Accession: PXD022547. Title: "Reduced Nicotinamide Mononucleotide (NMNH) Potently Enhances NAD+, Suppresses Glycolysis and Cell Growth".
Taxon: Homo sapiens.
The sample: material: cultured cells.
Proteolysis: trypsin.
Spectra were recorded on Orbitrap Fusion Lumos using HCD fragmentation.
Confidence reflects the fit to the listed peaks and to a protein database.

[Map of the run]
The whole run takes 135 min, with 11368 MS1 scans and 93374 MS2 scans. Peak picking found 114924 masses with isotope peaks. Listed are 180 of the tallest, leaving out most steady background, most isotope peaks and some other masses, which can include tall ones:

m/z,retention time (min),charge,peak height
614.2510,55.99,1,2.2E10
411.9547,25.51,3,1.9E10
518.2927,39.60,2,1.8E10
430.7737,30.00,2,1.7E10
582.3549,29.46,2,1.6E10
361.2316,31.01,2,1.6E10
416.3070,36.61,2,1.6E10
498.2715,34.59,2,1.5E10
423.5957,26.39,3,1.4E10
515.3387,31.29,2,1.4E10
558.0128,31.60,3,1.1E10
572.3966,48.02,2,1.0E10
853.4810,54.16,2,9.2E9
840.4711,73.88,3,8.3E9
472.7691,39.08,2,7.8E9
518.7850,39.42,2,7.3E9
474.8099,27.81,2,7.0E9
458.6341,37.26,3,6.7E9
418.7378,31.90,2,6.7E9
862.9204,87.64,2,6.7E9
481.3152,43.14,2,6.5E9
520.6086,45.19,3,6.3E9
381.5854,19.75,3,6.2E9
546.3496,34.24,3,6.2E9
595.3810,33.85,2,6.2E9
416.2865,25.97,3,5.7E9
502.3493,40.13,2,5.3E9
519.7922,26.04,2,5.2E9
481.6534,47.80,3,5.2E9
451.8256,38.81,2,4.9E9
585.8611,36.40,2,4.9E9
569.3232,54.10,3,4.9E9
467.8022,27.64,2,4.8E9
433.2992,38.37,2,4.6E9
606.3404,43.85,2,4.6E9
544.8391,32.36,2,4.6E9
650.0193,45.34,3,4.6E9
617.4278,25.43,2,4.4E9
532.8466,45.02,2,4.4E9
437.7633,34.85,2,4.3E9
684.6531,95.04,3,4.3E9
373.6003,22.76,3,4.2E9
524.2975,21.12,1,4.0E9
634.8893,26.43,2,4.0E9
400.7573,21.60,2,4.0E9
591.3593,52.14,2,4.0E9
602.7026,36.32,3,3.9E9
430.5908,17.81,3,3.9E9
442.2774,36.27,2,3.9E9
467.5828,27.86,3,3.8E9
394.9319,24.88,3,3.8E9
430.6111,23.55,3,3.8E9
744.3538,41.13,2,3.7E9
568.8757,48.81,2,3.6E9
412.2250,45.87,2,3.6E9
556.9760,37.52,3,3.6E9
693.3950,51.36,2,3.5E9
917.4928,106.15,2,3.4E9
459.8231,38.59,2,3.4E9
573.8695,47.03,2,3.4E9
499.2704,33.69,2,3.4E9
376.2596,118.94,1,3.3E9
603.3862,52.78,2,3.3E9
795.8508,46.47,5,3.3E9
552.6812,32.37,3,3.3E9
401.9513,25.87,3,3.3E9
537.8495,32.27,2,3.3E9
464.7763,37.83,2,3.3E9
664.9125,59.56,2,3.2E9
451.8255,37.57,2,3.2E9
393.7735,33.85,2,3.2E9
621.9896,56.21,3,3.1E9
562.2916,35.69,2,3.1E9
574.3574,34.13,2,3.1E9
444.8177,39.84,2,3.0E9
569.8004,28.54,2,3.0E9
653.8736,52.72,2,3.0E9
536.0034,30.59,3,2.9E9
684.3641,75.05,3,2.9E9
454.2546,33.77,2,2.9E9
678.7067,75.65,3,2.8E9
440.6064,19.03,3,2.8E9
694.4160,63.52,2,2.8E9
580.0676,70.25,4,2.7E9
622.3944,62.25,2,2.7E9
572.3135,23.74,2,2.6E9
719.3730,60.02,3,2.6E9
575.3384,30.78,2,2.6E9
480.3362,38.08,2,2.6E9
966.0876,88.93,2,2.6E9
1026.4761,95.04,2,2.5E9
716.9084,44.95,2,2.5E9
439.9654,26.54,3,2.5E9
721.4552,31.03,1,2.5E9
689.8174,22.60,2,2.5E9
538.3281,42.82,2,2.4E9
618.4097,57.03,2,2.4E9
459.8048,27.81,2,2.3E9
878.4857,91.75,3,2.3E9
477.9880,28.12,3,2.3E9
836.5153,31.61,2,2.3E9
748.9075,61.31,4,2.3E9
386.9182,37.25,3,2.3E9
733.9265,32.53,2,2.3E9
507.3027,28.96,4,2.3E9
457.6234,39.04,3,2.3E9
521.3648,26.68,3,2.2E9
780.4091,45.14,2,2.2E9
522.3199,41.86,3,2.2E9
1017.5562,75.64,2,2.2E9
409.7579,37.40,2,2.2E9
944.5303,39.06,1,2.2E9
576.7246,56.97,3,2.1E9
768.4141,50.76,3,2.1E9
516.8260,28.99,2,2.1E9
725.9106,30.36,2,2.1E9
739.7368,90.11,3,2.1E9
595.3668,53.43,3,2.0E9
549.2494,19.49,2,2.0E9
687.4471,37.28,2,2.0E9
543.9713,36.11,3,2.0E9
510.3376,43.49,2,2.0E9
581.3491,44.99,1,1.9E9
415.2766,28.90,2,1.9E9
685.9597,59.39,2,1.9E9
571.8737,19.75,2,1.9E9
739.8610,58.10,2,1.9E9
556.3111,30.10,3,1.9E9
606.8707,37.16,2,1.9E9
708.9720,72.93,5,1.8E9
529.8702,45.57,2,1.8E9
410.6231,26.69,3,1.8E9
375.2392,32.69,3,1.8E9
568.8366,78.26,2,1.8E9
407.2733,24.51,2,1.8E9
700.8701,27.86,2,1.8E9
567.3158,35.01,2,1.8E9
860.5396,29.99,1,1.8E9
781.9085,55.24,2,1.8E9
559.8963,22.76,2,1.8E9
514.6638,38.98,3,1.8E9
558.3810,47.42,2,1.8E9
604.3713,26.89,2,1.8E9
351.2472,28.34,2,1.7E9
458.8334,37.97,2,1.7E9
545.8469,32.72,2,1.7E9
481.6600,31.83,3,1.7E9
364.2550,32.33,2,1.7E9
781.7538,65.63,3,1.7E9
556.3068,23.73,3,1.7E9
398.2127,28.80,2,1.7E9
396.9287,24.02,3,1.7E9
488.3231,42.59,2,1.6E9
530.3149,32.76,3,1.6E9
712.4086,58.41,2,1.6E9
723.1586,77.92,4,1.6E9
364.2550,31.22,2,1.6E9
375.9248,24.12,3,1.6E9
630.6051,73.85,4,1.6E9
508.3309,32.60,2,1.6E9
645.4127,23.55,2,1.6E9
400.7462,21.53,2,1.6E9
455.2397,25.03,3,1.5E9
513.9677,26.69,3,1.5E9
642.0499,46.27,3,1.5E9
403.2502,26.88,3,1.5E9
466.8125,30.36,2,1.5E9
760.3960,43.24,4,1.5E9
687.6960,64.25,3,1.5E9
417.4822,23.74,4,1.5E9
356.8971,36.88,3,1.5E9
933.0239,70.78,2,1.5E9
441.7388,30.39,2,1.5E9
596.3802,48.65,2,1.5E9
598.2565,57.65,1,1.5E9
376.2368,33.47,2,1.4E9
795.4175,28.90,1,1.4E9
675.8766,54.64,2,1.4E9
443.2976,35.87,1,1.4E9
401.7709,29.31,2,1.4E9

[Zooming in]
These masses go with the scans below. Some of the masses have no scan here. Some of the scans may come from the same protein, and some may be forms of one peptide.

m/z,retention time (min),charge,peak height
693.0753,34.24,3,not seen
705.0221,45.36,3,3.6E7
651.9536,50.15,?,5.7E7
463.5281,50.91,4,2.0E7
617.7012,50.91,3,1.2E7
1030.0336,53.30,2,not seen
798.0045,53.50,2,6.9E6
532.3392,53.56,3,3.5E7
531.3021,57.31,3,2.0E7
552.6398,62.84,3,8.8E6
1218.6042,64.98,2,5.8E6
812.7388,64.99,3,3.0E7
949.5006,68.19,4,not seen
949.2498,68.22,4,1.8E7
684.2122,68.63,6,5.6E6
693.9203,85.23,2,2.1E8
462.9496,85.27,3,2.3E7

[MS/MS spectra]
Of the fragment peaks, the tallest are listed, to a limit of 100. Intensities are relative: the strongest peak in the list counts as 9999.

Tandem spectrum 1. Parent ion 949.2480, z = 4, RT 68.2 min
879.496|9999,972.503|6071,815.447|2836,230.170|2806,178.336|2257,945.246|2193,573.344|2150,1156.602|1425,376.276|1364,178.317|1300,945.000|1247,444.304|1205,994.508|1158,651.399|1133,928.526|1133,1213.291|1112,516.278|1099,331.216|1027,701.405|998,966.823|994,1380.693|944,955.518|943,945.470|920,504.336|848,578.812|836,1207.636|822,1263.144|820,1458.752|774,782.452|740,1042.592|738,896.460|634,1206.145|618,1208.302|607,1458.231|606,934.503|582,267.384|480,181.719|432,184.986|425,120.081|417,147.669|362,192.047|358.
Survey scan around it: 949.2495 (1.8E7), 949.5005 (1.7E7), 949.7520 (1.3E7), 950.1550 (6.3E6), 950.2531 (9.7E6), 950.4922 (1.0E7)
Assignments: immonium F at 120.08, cleaved tag at 230.17, b1 at 331.22, y1 at 376.28, b2 at 444.30, y2 at 504.34, b3 at 573.34, y3 at 651.40, b4 at 701.41, y4 at 782.45, b5 at 815.45, y5 at 879.50, b19 3+ at 896.46, b6 at 928.53, parent-NH3 4+ at 945.00, parent-NH3 4+ isotope at 945.25, y11 2+ at 955.52, b21 3+ at 972.50, y6 at 994.51, b7 at 1042.59, b8 at 1156.60, y16 2+ at 1206.15, y17 2+ at 1263.14, b21 2+ at 1458.23
Interpretation: (tmt)-TIEQNINNLNVSEADRK(tmt)C(cam)EIDPMFQK(tmt) (confidence 0.99)

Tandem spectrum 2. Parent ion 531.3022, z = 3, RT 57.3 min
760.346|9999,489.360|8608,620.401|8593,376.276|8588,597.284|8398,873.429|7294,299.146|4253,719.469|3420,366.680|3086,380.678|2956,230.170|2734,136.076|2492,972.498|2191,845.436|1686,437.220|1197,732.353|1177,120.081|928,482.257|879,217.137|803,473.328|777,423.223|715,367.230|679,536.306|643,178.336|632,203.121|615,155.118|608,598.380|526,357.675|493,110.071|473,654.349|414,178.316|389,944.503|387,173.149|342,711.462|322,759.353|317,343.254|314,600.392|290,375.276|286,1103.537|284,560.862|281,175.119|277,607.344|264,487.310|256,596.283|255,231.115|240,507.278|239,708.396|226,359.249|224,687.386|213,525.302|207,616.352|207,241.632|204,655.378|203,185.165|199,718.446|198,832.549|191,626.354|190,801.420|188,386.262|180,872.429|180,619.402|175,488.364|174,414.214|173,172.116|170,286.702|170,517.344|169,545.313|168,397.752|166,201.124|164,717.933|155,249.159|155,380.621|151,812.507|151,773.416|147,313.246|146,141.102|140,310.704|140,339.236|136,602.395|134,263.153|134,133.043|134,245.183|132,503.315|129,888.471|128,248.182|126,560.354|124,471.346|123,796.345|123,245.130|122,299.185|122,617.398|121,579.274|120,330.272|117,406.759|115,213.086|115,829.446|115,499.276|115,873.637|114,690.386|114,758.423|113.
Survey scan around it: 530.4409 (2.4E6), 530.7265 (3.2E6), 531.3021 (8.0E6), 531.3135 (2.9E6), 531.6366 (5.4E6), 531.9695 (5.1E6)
Assignments: immonium H at 110.07, immonium Y at 136.08, int(VM-CO) at 203.12, int(ML-CO) at 217.14, cleaved tag at 230.17, int(VM) at 231.12, b2 2+ at 241.63, int(ML) at 245.13, y2 2+ at 245.18, b3 2+ at 299.15, y3 2+ at 310.70, a1 at 339.24, y1-NH3 at 359.25, b1 at 367.23, y1 at 376.28, b4 2+ at 380.68, b5 2+ at 437.22, y2-H2O at 471.35, b2 at 482.26, y2 at 489.36, parent-H2O 3+ at 525.30, b3-H2O at 579.27, b3 at 597.28, y3-H2O at 602.40, y3 at 620.40, y4 at 719.47, a4 at 732.35, b4 at 760.35, y5 at 832.55, a5 at 845.44, b5 at 873.43, a6 at 944.50, b6 at 972.50, b7 at 1103.54
Interpretation: (tmt)-HDDYLVMLK(tmt) (confidence 0.99)
Further peaks fit a co-eluting peptide: (tmt)-SVEAAAELSAK(tmt)DLK(tmt), charge 4, m/z 530.57; its peaks: b3 at 545.31, b4 at 616.35, b5 at 687.39, b6 at 758.42

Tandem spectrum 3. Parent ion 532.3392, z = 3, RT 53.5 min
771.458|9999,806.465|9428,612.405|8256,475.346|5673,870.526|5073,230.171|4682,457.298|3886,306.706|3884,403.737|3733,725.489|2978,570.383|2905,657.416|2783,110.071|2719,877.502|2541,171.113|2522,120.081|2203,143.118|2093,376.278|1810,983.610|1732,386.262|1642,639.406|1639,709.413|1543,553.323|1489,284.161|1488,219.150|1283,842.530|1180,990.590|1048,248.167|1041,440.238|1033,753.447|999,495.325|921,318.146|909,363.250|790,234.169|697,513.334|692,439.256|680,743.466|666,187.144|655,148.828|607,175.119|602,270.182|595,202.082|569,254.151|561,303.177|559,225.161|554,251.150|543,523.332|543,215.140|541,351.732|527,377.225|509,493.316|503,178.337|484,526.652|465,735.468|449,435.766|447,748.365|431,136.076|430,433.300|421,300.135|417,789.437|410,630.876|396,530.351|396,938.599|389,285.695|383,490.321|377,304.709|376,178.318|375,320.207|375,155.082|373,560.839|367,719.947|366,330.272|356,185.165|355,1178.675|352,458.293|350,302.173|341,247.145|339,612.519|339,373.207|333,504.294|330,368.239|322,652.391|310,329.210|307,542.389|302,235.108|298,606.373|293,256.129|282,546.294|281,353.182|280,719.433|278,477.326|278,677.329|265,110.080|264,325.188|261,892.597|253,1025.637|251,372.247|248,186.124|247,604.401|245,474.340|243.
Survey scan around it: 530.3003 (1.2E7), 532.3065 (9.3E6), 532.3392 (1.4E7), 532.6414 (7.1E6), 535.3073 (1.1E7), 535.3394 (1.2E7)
Assignments: immonium H at 110.07, int(VA-CO) at 143.12, int(VA) at 171.11, int(SN) at 202.08, cleaved tag at 230.17, int(IH) at 251.15, y3 2+ at 306.71, y4 2+ at 363.25, b2 at 386.26, b3 at 457.30, y2 at 475.35, int(HK(tmt)) at 495.33, a4 at 542.39, b9 2+ at 560.84, b4 at 570.38, y3 at 612.41, b5-H2O at 639.41, b5 at 657.42, y4 at 725.49, a6 at 743.47, b6-H2O at 753.45, b6 at 771.46, a7 at 842.53, b7 at 870.53, y6 at 938.60, b8 at 983.61, y7 at 1025.64
Interpretation: (tmt)-GVALSNVIHK(tmt)V (confidence 0.99)

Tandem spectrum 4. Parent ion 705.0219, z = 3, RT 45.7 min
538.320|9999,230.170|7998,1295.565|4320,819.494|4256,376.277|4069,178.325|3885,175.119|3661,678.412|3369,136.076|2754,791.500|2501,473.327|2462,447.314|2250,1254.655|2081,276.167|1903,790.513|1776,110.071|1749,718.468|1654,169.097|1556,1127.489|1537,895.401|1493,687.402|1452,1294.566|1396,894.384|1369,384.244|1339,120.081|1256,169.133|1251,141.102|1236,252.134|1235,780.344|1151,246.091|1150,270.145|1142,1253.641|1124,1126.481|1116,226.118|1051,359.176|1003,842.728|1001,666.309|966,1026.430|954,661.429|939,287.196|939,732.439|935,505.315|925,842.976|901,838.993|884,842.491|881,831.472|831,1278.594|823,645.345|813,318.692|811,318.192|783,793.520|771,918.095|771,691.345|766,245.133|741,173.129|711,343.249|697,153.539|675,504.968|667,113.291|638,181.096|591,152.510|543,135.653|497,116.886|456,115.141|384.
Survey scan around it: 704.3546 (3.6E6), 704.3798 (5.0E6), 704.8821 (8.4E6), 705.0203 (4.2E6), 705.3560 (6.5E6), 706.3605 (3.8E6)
Assignments: y1 at 175.12, int(GPA) at 226.12, cleaved tag at 230.17, int(PPG) at 252.13, int(PAT) at 270.15, y2 at 276.17, b1 at 287.20, b2 at 384.24, b4 at 538.32, y6 at 666.31, y7 at 780.34, a7 at 791.50, b7 at 819.49, y8 at 894.38, y10 at 1126.48, y10 isotope at 1127.49, y12 at 1294.57
Interpretation: (tmt)-GPPGPALPATMNNSSSETR (confidence 0.99)

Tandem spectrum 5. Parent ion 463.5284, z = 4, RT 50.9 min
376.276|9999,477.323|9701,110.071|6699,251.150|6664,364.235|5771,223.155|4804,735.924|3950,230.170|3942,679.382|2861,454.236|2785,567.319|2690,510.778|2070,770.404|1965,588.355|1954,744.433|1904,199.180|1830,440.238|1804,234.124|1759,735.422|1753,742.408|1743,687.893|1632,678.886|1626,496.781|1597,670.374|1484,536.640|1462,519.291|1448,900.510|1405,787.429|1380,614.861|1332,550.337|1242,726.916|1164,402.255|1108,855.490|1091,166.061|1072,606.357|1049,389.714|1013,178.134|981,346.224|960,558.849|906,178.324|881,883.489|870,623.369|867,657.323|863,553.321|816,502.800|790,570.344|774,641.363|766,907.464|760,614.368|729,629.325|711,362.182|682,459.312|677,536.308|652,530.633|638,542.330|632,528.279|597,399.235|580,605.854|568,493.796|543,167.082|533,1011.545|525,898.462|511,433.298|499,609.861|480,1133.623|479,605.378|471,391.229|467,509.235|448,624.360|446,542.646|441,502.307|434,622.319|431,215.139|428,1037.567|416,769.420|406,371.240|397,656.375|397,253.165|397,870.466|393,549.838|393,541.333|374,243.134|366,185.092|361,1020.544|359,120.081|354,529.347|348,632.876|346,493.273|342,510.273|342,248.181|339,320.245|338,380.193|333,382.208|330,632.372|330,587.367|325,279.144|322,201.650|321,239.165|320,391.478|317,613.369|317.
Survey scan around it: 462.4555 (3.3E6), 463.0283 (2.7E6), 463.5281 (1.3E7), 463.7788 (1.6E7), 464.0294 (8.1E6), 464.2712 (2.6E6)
Assignments: immonium H at 110.07, a2 at 199.18, int(IE-CO) at 215.14, int(LH-CO) at 223.16, cleaved tag at 230.17, b4 2+ at 239.17, int(IE) at 243.13, int(LH) at 251.15, b3-H2O at 346.22, int(HIE-H2O) at 362.18, b3 at 364.24, y1 at 376.28, int(HIE) at 380.19, int(ELR) at 399.24, b4-H2O at 459.31, b4 at 477.32, int(LHIE) at 493.27, b8-H2O 2+ at 493.80, y6 2+ at 502.31, b8 2+ at 502.80, int(HIEE) at 509.24, int(EELR) at 528.28, y7-H2O 2+ at 549.84, y7-NH3 2+ at 550.34, y7 2+ at 558.85, b9 2+ at 567.32, y3-H2O at 587.37, b5-H2O at 588.36, y3 at 605.38, b5 at 606.36, y8-H2O 2+ at 614.37, b10-H2O 2+ at 614.86, y8 2+ at 623.37, b11-H2O 2+ at 678.89, b11-NH3 2+ at 679.38, b11 2+ at 687.89, y10-H2O 2+ at 735.42, y10-NH3 2+ at 735.92, y10 2+ at 744.43, b9 at 1133.62
Interpretation: LLHIEELRELQTK(tmt) (confidence 0.95)

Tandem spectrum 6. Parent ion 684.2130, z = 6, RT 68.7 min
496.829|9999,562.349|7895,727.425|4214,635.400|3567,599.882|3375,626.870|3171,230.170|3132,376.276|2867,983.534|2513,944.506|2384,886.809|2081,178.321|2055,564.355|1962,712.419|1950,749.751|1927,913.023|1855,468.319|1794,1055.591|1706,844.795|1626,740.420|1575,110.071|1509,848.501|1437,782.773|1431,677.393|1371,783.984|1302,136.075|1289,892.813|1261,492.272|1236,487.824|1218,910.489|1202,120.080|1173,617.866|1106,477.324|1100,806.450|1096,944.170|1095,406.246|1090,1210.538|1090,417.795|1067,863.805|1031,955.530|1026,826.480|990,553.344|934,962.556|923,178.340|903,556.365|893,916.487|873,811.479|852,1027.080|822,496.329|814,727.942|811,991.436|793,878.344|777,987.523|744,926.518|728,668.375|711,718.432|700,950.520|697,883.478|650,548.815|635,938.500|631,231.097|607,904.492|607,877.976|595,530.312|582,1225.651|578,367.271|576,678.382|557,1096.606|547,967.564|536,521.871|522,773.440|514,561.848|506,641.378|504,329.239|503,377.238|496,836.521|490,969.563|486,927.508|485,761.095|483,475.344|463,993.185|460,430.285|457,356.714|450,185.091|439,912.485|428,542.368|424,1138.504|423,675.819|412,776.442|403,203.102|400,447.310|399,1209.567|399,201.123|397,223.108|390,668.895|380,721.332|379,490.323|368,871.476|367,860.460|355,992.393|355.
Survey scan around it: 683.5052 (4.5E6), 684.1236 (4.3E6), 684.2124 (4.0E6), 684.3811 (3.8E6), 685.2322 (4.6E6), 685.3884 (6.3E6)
Assignments: immonium H at 110.07, int(PS) at 185.09, int(SL) at 201.12, int(TT) at 203.10, cleaved tag at 230.17, int(TE) at 231.10, b1 at 329.24, y2 2+ at 367.27, y1 at 376.28, y3 2+ at 417.80, y4 2+ at 468.32, y5-H2O 2+ at 487.82, y5 2+ at 496.83, int(GK(tmt)D) at 530.31, b7 2+ at 542.37, y6-H2O 2+ at 553.34, b4 at 556.37, y6 2+ at 562.35, b8 2+ at 599.88, y7-H2O 2+ at 617.87, y7 2+ at 626.87, b9 2+ at 635.40, int(K(tmt)DAP) at 641.38, y8 2+ at 677.39, b11-H2O 2+ at 718.43, b18 3+ at 749.75, b19 3+ at 782.77, b12 2+ at 783.98, b20 3+ at 806.45, b21 3+ at 844.80, b13 2+ at 848.50, b22 3+ at 863.81, y13 2+ at 877.98, b23 3+ at 892.81, b14 2+ at 913.02, b24 3+ at 916.49, y14 2+ at 927.51, b15 2+ at 962.56, y15-NH3 2+ at 987.52, b26 3+ at 993.19, b16 2+ at 1027.08, b17 2+ at 1055.59
Interpretation: (tmt)-VLGGLGK(tmt)DAPSLEEVEGHVADGSATEMGTTK(tmt)K(tmt) (confidence 0.99)

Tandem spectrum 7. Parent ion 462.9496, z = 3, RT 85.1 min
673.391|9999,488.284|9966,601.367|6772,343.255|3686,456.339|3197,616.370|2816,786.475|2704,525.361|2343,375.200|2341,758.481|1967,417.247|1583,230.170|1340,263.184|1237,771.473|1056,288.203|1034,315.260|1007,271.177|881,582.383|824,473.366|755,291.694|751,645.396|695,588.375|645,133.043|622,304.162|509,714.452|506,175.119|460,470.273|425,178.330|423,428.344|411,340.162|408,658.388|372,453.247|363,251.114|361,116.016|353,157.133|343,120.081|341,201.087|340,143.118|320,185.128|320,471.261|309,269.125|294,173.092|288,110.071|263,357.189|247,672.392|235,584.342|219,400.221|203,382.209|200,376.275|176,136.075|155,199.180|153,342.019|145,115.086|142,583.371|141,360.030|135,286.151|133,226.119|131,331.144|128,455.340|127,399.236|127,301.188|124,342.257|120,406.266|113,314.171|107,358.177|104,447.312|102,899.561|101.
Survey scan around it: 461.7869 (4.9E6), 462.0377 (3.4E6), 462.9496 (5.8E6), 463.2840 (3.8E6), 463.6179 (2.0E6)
Assignments: immonium C(cam) at 133.04, int(LA-CO) at 157.13, int(AE-CO) at 173.09, int(LA) at 185.13, int(AE) at 201.09, cleaved tag at 230.17, y2-NH3 at 271.18, int(ER) at 286.15, y2 at 288.20, y5 2+ at 301.19, int(LAE) at 314.17, a1 at 315.26, int(LC(cam)G) at 331.14, b1 at 343.26, int(AER) at 357.19, y3-H2O at 399.24, y3-NH3 at 400.22, y3 at 417.25, a2 at 428.34, b2 at 456.34, y4-H2O at 470.27, y4-NH3 at 471.26, y4 at 488.28, y5-NH3 at 584.34, a3 at 588.38, y5 at 601.37, b3 at 616.37, a4 at 645.40, b4 at 673.39, y6 at 714.45, a5 at 758.48, y7 at 771.47, b5 at 786.48, b6 at 899.56
Interpretation: (tmt)-LLC(cam)GLLAERL (confidence 0.99)

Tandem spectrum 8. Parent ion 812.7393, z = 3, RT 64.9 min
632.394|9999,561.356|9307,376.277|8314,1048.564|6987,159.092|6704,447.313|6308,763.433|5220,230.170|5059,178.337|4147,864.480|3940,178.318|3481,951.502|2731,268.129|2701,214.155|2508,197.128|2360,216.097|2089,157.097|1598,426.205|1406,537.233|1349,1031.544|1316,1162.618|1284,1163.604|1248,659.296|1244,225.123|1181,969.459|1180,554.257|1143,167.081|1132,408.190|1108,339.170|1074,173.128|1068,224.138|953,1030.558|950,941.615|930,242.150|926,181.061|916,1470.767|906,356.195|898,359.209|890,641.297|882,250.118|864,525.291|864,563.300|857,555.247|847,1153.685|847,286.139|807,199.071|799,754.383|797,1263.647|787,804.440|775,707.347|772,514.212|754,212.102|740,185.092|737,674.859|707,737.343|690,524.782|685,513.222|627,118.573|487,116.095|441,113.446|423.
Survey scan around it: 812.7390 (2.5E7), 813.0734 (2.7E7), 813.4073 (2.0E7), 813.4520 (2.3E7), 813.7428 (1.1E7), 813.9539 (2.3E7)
Assignments: int(PS-CO) at 157.10, immonium W at 159.09, int(PS-H2O) at 167.08, int(PS) at 185.09, int(NP) at 212.10, a2 at 214.16, int(SQ) at 216.10, b2-H2O at 224.14, b2-NH3 at 225.12, cleaved tag at 230.17, b2 at 242.15, int(PST-H2O) at 268.13, int(PST) at 286.14, b3-NH3 at 339.17, b3 at 356.20, y1 at 376.28, b4-NH3 at 426.21, y2 at 447.31, y8 2+ at 524.78, b5-H2O at 554.26, b5-NH3 at 555.25, y3 at 561.36, y4 at 632.39, b6-H2O at 641.30, b6 at 659.30, b7-H2O at 754.38, y5 at 763.43, y6 at 864.48, y7 at 951.50, b9-H2O at 969.46, y8-H2O at 1030.56, y8-NH3 at 1031.54, y8 at 1048.56, y9 at 1162.62, y10 at 1263.65
Interpretation: QLNSESLSQWTNPSTMANAK(tmt) (confidence 0.99)

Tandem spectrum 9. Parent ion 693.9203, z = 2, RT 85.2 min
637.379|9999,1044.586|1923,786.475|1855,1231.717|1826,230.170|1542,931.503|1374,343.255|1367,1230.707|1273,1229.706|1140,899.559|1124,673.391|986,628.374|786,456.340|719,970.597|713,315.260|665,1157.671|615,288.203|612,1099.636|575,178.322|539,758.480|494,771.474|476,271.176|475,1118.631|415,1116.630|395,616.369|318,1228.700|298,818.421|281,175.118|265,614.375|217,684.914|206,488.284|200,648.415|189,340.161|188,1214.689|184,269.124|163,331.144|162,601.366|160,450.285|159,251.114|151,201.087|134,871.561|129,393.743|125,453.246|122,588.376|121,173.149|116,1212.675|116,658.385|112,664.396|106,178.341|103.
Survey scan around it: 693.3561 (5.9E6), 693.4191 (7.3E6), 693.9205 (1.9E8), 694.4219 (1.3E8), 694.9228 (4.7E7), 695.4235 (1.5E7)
Same neutral mass as scan 7, in a different charge state and at about the same time. The peaks in common include scan 7's b3, b4, b5, b6, y2, y4, y5 and y7.
Assignments: int(AE) at 201.09, cleaved tag at 230.17, y2-NH3 at 271.18, y2 at 288.20, a1 at 315.26, int(LC(cam)G) at 331.14, b1 at 343.26, b2 at 456.34, y4 at 488.28, a3 at 588.38, y5 at 601.37, b3 at 616.37, b9 2+ at 628.37, b4 at 673.39, parent-H2O 2+ at 684.91, a5 at 758.48, y7 at 771.47, b5 at 786.48, a6 at 871.56, b6 at 899.56, y8 at 931.50, b7 at 970.60, y9 at 1044.59, b8 at 1099.64
Interpretation: (tmt)-LLC(cam)GLLAERL (confidence 0.99)

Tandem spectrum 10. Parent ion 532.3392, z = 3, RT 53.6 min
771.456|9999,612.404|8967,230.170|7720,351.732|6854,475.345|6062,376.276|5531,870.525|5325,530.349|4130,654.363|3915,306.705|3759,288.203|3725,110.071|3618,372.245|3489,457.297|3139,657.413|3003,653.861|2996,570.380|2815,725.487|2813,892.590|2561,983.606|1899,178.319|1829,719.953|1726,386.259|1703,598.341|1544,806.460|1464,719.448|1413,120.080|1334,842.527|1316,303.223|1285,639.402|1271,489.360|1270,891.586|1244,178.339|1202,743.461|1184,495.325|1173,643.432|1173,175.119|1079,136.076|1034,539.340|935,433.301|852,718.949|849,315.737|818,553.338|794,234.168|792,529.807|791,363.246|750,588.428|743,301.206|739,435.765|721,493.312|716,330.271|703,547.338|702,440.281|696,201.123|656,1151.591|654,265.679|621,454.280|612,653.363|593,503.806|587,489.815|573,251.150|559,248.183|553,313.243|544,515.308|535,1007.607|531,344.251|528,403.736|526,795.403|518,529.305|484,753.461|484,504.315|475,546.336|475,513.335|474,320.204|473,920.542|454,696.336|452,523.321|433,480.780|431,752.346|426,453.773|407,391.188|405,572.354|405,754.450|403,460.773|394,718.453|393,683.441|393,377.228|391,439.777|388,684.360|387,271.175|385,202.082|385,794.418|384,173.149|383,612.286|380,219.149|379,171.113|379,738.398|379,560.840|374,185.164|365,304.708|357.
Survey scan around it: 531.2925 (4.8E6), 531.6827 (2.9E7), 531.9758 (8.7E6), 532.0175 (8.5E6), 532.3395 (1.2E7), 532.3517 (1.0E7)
The same precursor as scan 3 and at about the same time. Recurring here: scan 3's b7, b8, b9 2+, y2, y3, y3 2+, y4 and y4 2+.
Assignments: immonium H at 110.07, cleaved tag at 230.17, y3 2+ at 306.71, y4 2+ at 363.25, b2 at 386.26, b3 at 457.30, y2 at 475.35, y7-H2O 2+ at 504.32, b9 2+ at 560.84, b4 at 570.38, y3 at 612.40, b5-H2O at 639.40, b5 at 657.41, y4 at 725.49, a6 at 743.46, b6 at 771.46, a7 at 842.53, b7 at 870.53, b8 at 983.61
Interpretation: (tmt)-GVALSNVIHK(tmt)V (confidence 0.99)

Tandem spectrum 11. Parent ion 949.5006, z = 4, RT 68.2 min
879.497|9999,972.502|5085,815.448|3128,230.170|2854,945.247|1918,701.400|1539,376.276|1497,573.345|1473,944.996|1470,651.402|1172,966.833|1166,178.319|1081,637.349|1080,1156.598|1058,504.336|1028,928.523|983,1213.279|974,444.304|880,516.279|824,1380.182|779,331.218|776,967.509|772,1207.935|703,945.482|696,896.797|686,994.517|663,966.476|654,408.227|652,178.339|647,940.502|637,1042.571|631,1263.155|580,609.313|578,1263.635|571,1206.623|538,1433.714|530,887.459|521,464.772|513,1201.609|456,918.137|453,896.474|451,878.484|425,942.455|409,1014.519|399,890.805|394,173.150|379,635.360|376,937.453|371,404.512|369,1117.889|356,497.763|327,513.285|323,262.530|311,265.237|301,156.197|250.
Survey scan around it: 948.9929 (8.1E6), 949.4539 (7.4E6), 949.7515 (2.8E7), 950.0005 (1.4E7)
Assignments: cleaved tag at 230.17, b1 at 331.22, y1 at 376.28, b2 at 444.30, y6 2+ at 497.76, y2 at 504.34, b3 at 573.35, y11 3+ at 637.35, y3 at 651.40, b4 at 701.40, b5 at 815.45, y5 at 879.50, b19 3+ at 896.47, y19 3+ at 918.14, b6 at 928.52, parent-NH3 4+ at 945.00, parent-NH3 4+ isotope at 945.25, b21 3+ at 972.50, y6 at 994.52, b7 at 1042.57, b8 at 1156.60, y17 2+ at 1263.16, y20 2+ at 1433.71
Interpretation: (tmt)-TIEQNINNLNVSEADRK(tmt)C(cam)EIDPMFQK(tmt) selected as M+1 (confidence 0.98)

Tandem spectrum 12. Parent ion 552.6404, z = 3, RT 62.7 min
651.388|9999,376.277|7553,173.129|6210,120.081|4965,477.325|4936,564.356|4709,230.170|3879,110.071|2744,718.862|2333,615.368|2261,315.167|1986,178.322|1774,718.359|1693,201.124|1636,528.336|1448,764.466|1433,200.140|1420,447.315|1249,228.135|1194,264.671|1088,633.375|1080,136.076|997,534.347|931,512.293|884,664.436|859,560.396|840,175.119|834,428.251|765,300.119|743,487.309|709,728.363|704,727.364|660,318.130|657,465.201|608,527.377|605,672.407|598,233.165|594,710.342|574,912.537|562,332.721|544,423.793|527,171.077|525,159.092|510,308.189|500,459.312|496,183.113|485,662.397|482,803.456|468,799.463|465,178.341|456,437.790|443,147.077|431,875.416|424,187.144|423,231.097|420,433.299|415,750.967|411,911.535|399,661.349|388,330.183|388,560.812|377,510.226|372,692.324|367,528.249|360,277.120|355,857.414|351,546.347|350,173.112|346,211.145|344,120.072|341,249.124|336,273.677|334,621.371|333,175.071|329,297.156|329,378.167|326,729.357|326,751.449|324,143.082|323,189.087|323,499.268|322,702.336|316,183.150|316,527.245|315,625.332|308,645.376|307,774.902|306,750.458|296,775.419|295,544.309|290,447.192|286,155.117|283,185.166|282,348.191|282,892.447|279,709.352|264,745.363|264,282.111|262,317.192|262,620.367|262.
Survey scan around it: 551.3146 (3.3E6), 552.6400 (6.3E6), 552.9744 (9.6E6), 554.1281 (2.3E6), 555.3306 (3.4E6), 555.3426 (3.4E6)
Assignments: immonium F at 120.08, int(SS-CO) at 147.08, int(ST-H2O) at 171.08, a2 at 173.13, int(SS) at 175.07, b2-H2O at 183.11, int(ST) at 189.09, int(LN-CO) at 200.14, b2 at 201.12, int(LN) at 228.14, cleaved tag at 230.17, int(TE) at 231.10, int(EF-CO) at 249.12, y3-H2O 2+ at 273.68, int(EF) at 277.12, b3-H2O at 297.16, int(STE-H2O) at 300.12, b3 at 315.17, y4-H2O 2+ at 317.19, int(STE) at 318.13, int(FIS-H2O) at 330.18, int(FIS) at 348.19, y1 at 376.28, int(TEF) at 378.17, b4 at 428.25, y2-H2O at 459.31, int(STEF) at 465.20, y2 at 477.33, y3-H2O at 546.35, y3 at 564.36, y4-H2O at 633.38, y4 at 651.39, b7-H2O at 727.36, b7 at 745.36, y5 at 764.47, b8-NH3 at 875.42, b8 at 892.45, y6 at 911.54
Interpretation: SLNLSTEFISSTK(tmt) (confidence 0.99)

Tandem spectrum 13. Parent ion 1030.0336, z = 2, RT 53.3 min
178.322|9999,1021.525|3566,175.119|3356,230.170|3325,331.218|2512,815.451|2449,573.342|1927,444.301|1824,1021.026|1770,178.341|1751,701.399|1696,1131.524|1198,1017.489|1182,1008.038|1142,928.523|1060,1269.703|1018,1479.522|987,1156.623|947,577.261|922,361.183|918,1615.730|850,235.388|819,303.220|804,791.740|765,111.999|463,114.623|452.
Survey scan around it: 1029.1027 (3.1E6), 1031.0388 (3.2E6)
Against scan 1, this peptide measures about 1734.91 Da lighter. The peaks in common include that scan's b1, b2, b3, b4, b5, b6 and b8.
Assignments: y1 at 175.12, cleaved tag at 230.17, a1 at 303.22, b1 at 331.22, y3 at 361.18, b2 at 444.30, b3 at 573.34, y5 at 577.26, b4 at 701.40, b5 at 815.45, b6 at 928.52, y9 at 1017.49, parent-H2O 2+ at 1021.03, parent-NH3 2+ at 1021.53, y10 at 1131.52, b8 at 1156.62, b9 at 1269.70
Interpretation: (tmt)-TIEQNINNLNVSEADR (confidence 0.99)

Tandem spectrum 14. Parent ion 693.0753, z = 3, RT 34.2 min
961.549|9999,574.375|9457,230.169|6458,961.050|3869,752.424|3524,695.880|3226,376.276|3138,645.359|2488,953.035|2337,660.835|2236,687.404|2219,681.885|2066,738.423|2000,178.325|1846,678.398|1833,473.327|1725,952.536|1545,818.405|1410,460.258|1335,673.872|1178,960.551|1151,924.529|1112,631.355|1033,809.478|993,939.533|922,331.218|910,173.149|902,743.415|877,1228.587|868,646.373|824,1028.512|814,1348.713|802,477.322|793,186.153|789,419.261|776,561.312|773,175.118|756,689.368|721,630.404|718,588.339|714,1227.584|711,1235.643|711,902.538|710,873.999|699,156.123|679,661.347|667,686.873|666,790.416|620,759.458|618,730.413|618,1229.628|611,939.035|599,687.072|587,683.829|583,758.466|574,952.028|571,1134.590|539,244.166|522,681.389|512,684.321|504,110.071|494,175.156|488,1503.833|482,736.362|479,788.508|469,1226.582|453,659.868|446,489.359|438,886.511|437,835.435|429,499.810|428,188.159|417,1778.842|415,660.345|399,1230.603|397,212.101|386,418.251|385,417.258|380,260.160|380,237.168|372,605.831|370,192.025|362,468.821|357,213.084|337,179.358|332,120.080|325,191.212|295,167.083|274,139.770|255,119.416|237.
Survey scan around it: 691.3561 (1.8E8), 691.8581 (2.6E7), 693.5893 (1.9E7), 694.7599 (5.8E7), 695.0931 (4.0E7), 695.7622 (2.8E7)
Assignments: cleaved tag at 230.17, b1 at 331.22, y1 at 376.28, b2 at 460.26, y2 at 477.32, b3 at 561.31, y3 at 574.38, b6 2+ at 588.34, y7 2+ at 630.40, b7 2+ at 645.36, b8-H2O 2+ at 686.87, parent-H2O 3+ at 687.07, parent-NH3 3+ at 687.40, b4 at 689.37, b8 2+ at 695.88, b9-H2O 2+ at 743.42, b9 2+ at 752.42, y5 at 788.51, a5 at 790.42, y10 2+ at 809.48, b5 at 818.41, y11 2+ at 874.00, y6 at 902.54, b9 at 1503.83
Interpretation: (tmt)-TETQEK(tmt)NTLPTK(tmt) (confidence 0.99)

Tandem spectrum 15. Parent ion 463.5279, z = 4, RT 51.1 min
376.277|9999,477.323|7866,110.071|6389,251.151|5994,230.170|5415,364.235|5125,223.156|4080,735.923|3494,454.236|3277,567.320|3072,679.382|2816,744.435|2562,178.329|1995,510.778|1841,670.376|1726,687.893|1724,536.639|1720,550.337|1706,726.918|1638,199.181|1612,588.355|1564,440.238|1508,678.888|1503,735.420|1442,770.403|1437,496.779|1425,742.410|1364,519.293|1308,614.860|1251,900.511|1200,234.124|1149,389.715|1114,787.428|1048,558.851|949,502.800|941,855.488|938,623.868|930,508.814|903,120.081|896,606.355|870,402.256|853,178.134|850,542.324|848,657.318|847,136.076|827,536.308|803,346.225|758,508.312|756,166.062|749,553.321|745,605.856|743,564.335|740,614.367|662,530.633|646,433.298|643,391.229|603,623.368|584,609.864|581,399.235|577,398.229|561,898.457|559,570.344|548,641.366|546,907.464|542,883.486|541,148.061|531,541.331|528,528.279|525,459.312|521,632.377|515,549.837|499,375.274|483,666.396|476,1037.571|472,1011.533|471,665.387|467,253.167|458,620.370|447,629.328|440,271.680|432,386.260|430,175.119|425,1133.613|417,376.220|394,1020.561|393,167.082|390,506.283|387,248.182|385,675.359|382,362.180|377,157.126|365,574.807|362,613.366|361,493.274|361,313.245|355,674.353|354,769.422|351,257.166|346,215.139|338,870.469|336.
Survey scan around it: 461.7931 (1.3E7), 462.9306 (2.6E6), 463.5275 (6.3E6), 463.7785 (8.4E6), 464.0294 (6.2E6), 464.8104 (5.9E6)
The same precursor as scan 5 and at about the same time. Shared peaks include that scan's b5, b8 2+, b9 2+, b11 2+, y1, y7 2+, y8 2+ and y10 2+.
Assignments: immonium H at 110.07, a2 at 199.18, int(LH-CO) at 223.16, cleaved tag at 230.17, int(LH) at 251.15, b3-H2O at 346.23, b3 at 364.24, y1 at 376.28, int(ELR) at 399.24, b4-H2O at 459.31, b4 at 477.32, int(LHIE) at 493.27, b8 2+ at 502.80, int(EELR) at 528.28, y7-NH3 2+ at 550.34, y7 2+ at 558.85, b9 2+ at 567.32, b5-H2O at 588.36, b5 at 606.36, y8-H2O 2+ at 614.37, b10-H2O 2+ at 614.86, y8 2+ at 623.37, b10 2+ at 623.87, b11-H2O 2+ at 678.89, b11-NH3 2+ at 679.38, b11 2+ at 687.89, y10-NH3 2+ at 735.92, y10 2+ at 744.44
Interpretation: LLHIEELRELQTK(tmt) (confidence 0.95)

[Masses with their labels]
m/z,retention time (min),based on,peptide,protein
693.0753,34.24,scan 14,(tmt)-TETQEK(tmt)NTLPTK(tmt),TMSB10
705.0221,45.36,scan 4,(tmt)-GPPGPALPATMNNSSSETR,NCAPH
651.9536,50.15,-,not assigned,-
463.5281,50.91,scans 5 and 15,LLHIEELRELQTK(tmt),RTRAF
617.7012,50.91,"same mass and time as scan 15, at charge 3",LLHIEELRELQTK(tmt),RTRAF
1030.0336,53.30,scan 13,(tmt)-TIEQNINNLNVSEADR,NCAPH
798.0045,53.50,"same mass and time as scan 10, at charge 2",(tmt)-GVALSNVIHK(tmt)V,SERPINB5
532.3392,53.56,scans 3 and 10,(tmt)-GVALSNVIHK(tmt)V,SERPINB5
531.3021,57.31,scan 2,(tmt)-HDDYLVMLK(tmt),RTRAF
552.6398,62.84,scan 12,SLNLSTEFISSTK(tmt),SERPINB5
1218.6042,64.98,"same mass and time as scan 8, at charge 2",QLNSESLSQWTNPSTMANAK(tmt),SERPINB5
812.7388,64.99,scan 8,QLNSESLSQWTNPSTMANAK(tmt),SERPINB5
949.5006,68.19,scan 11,(tmt)-TIEQNINNLNVSEADRK(tmt)C(cam)EIDPMFQK(tmt) selected as M+1,NCAPH
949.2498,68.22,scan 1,(tmt)-TIEQNINNLNVSEADRK(tmt)C(cam)EIDPMFQK(tmt),NCAPH
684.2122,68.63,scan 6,(tmt)-VLGGLGK(tmt)DAPSLEEVEGHVADGSATEMGTTK(tmt)K(tmt),NCAPH
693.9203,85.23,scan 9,(tmt)-LLC(cam)GLLAERL,MIF
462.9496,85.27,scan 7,(tmt)-LLC(cam)GLLAERL,MIF

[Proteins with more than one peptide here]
- Scans 1, 4, 6, 11 and 13: 4 peptides of Condensin complex subunit 2 (NCAPH, Q15003). These scans cover residues 2-20, 179-210 and 222-247 of its 741 residues.
- Scans 2, 5 and 15: 2 peptides of RNA transcription, translation and transport factor protein (RTRAF, Q9Y224). These scans cover residues 146-154 and 206-218 of its 244 residues.
- Scans 3, 8, 10 and 12: 3 peptides of Serpin B5 (SERPINB5, P36952). These scans cover residues 97-109, 249-268 and 312-322 of its 375 residues.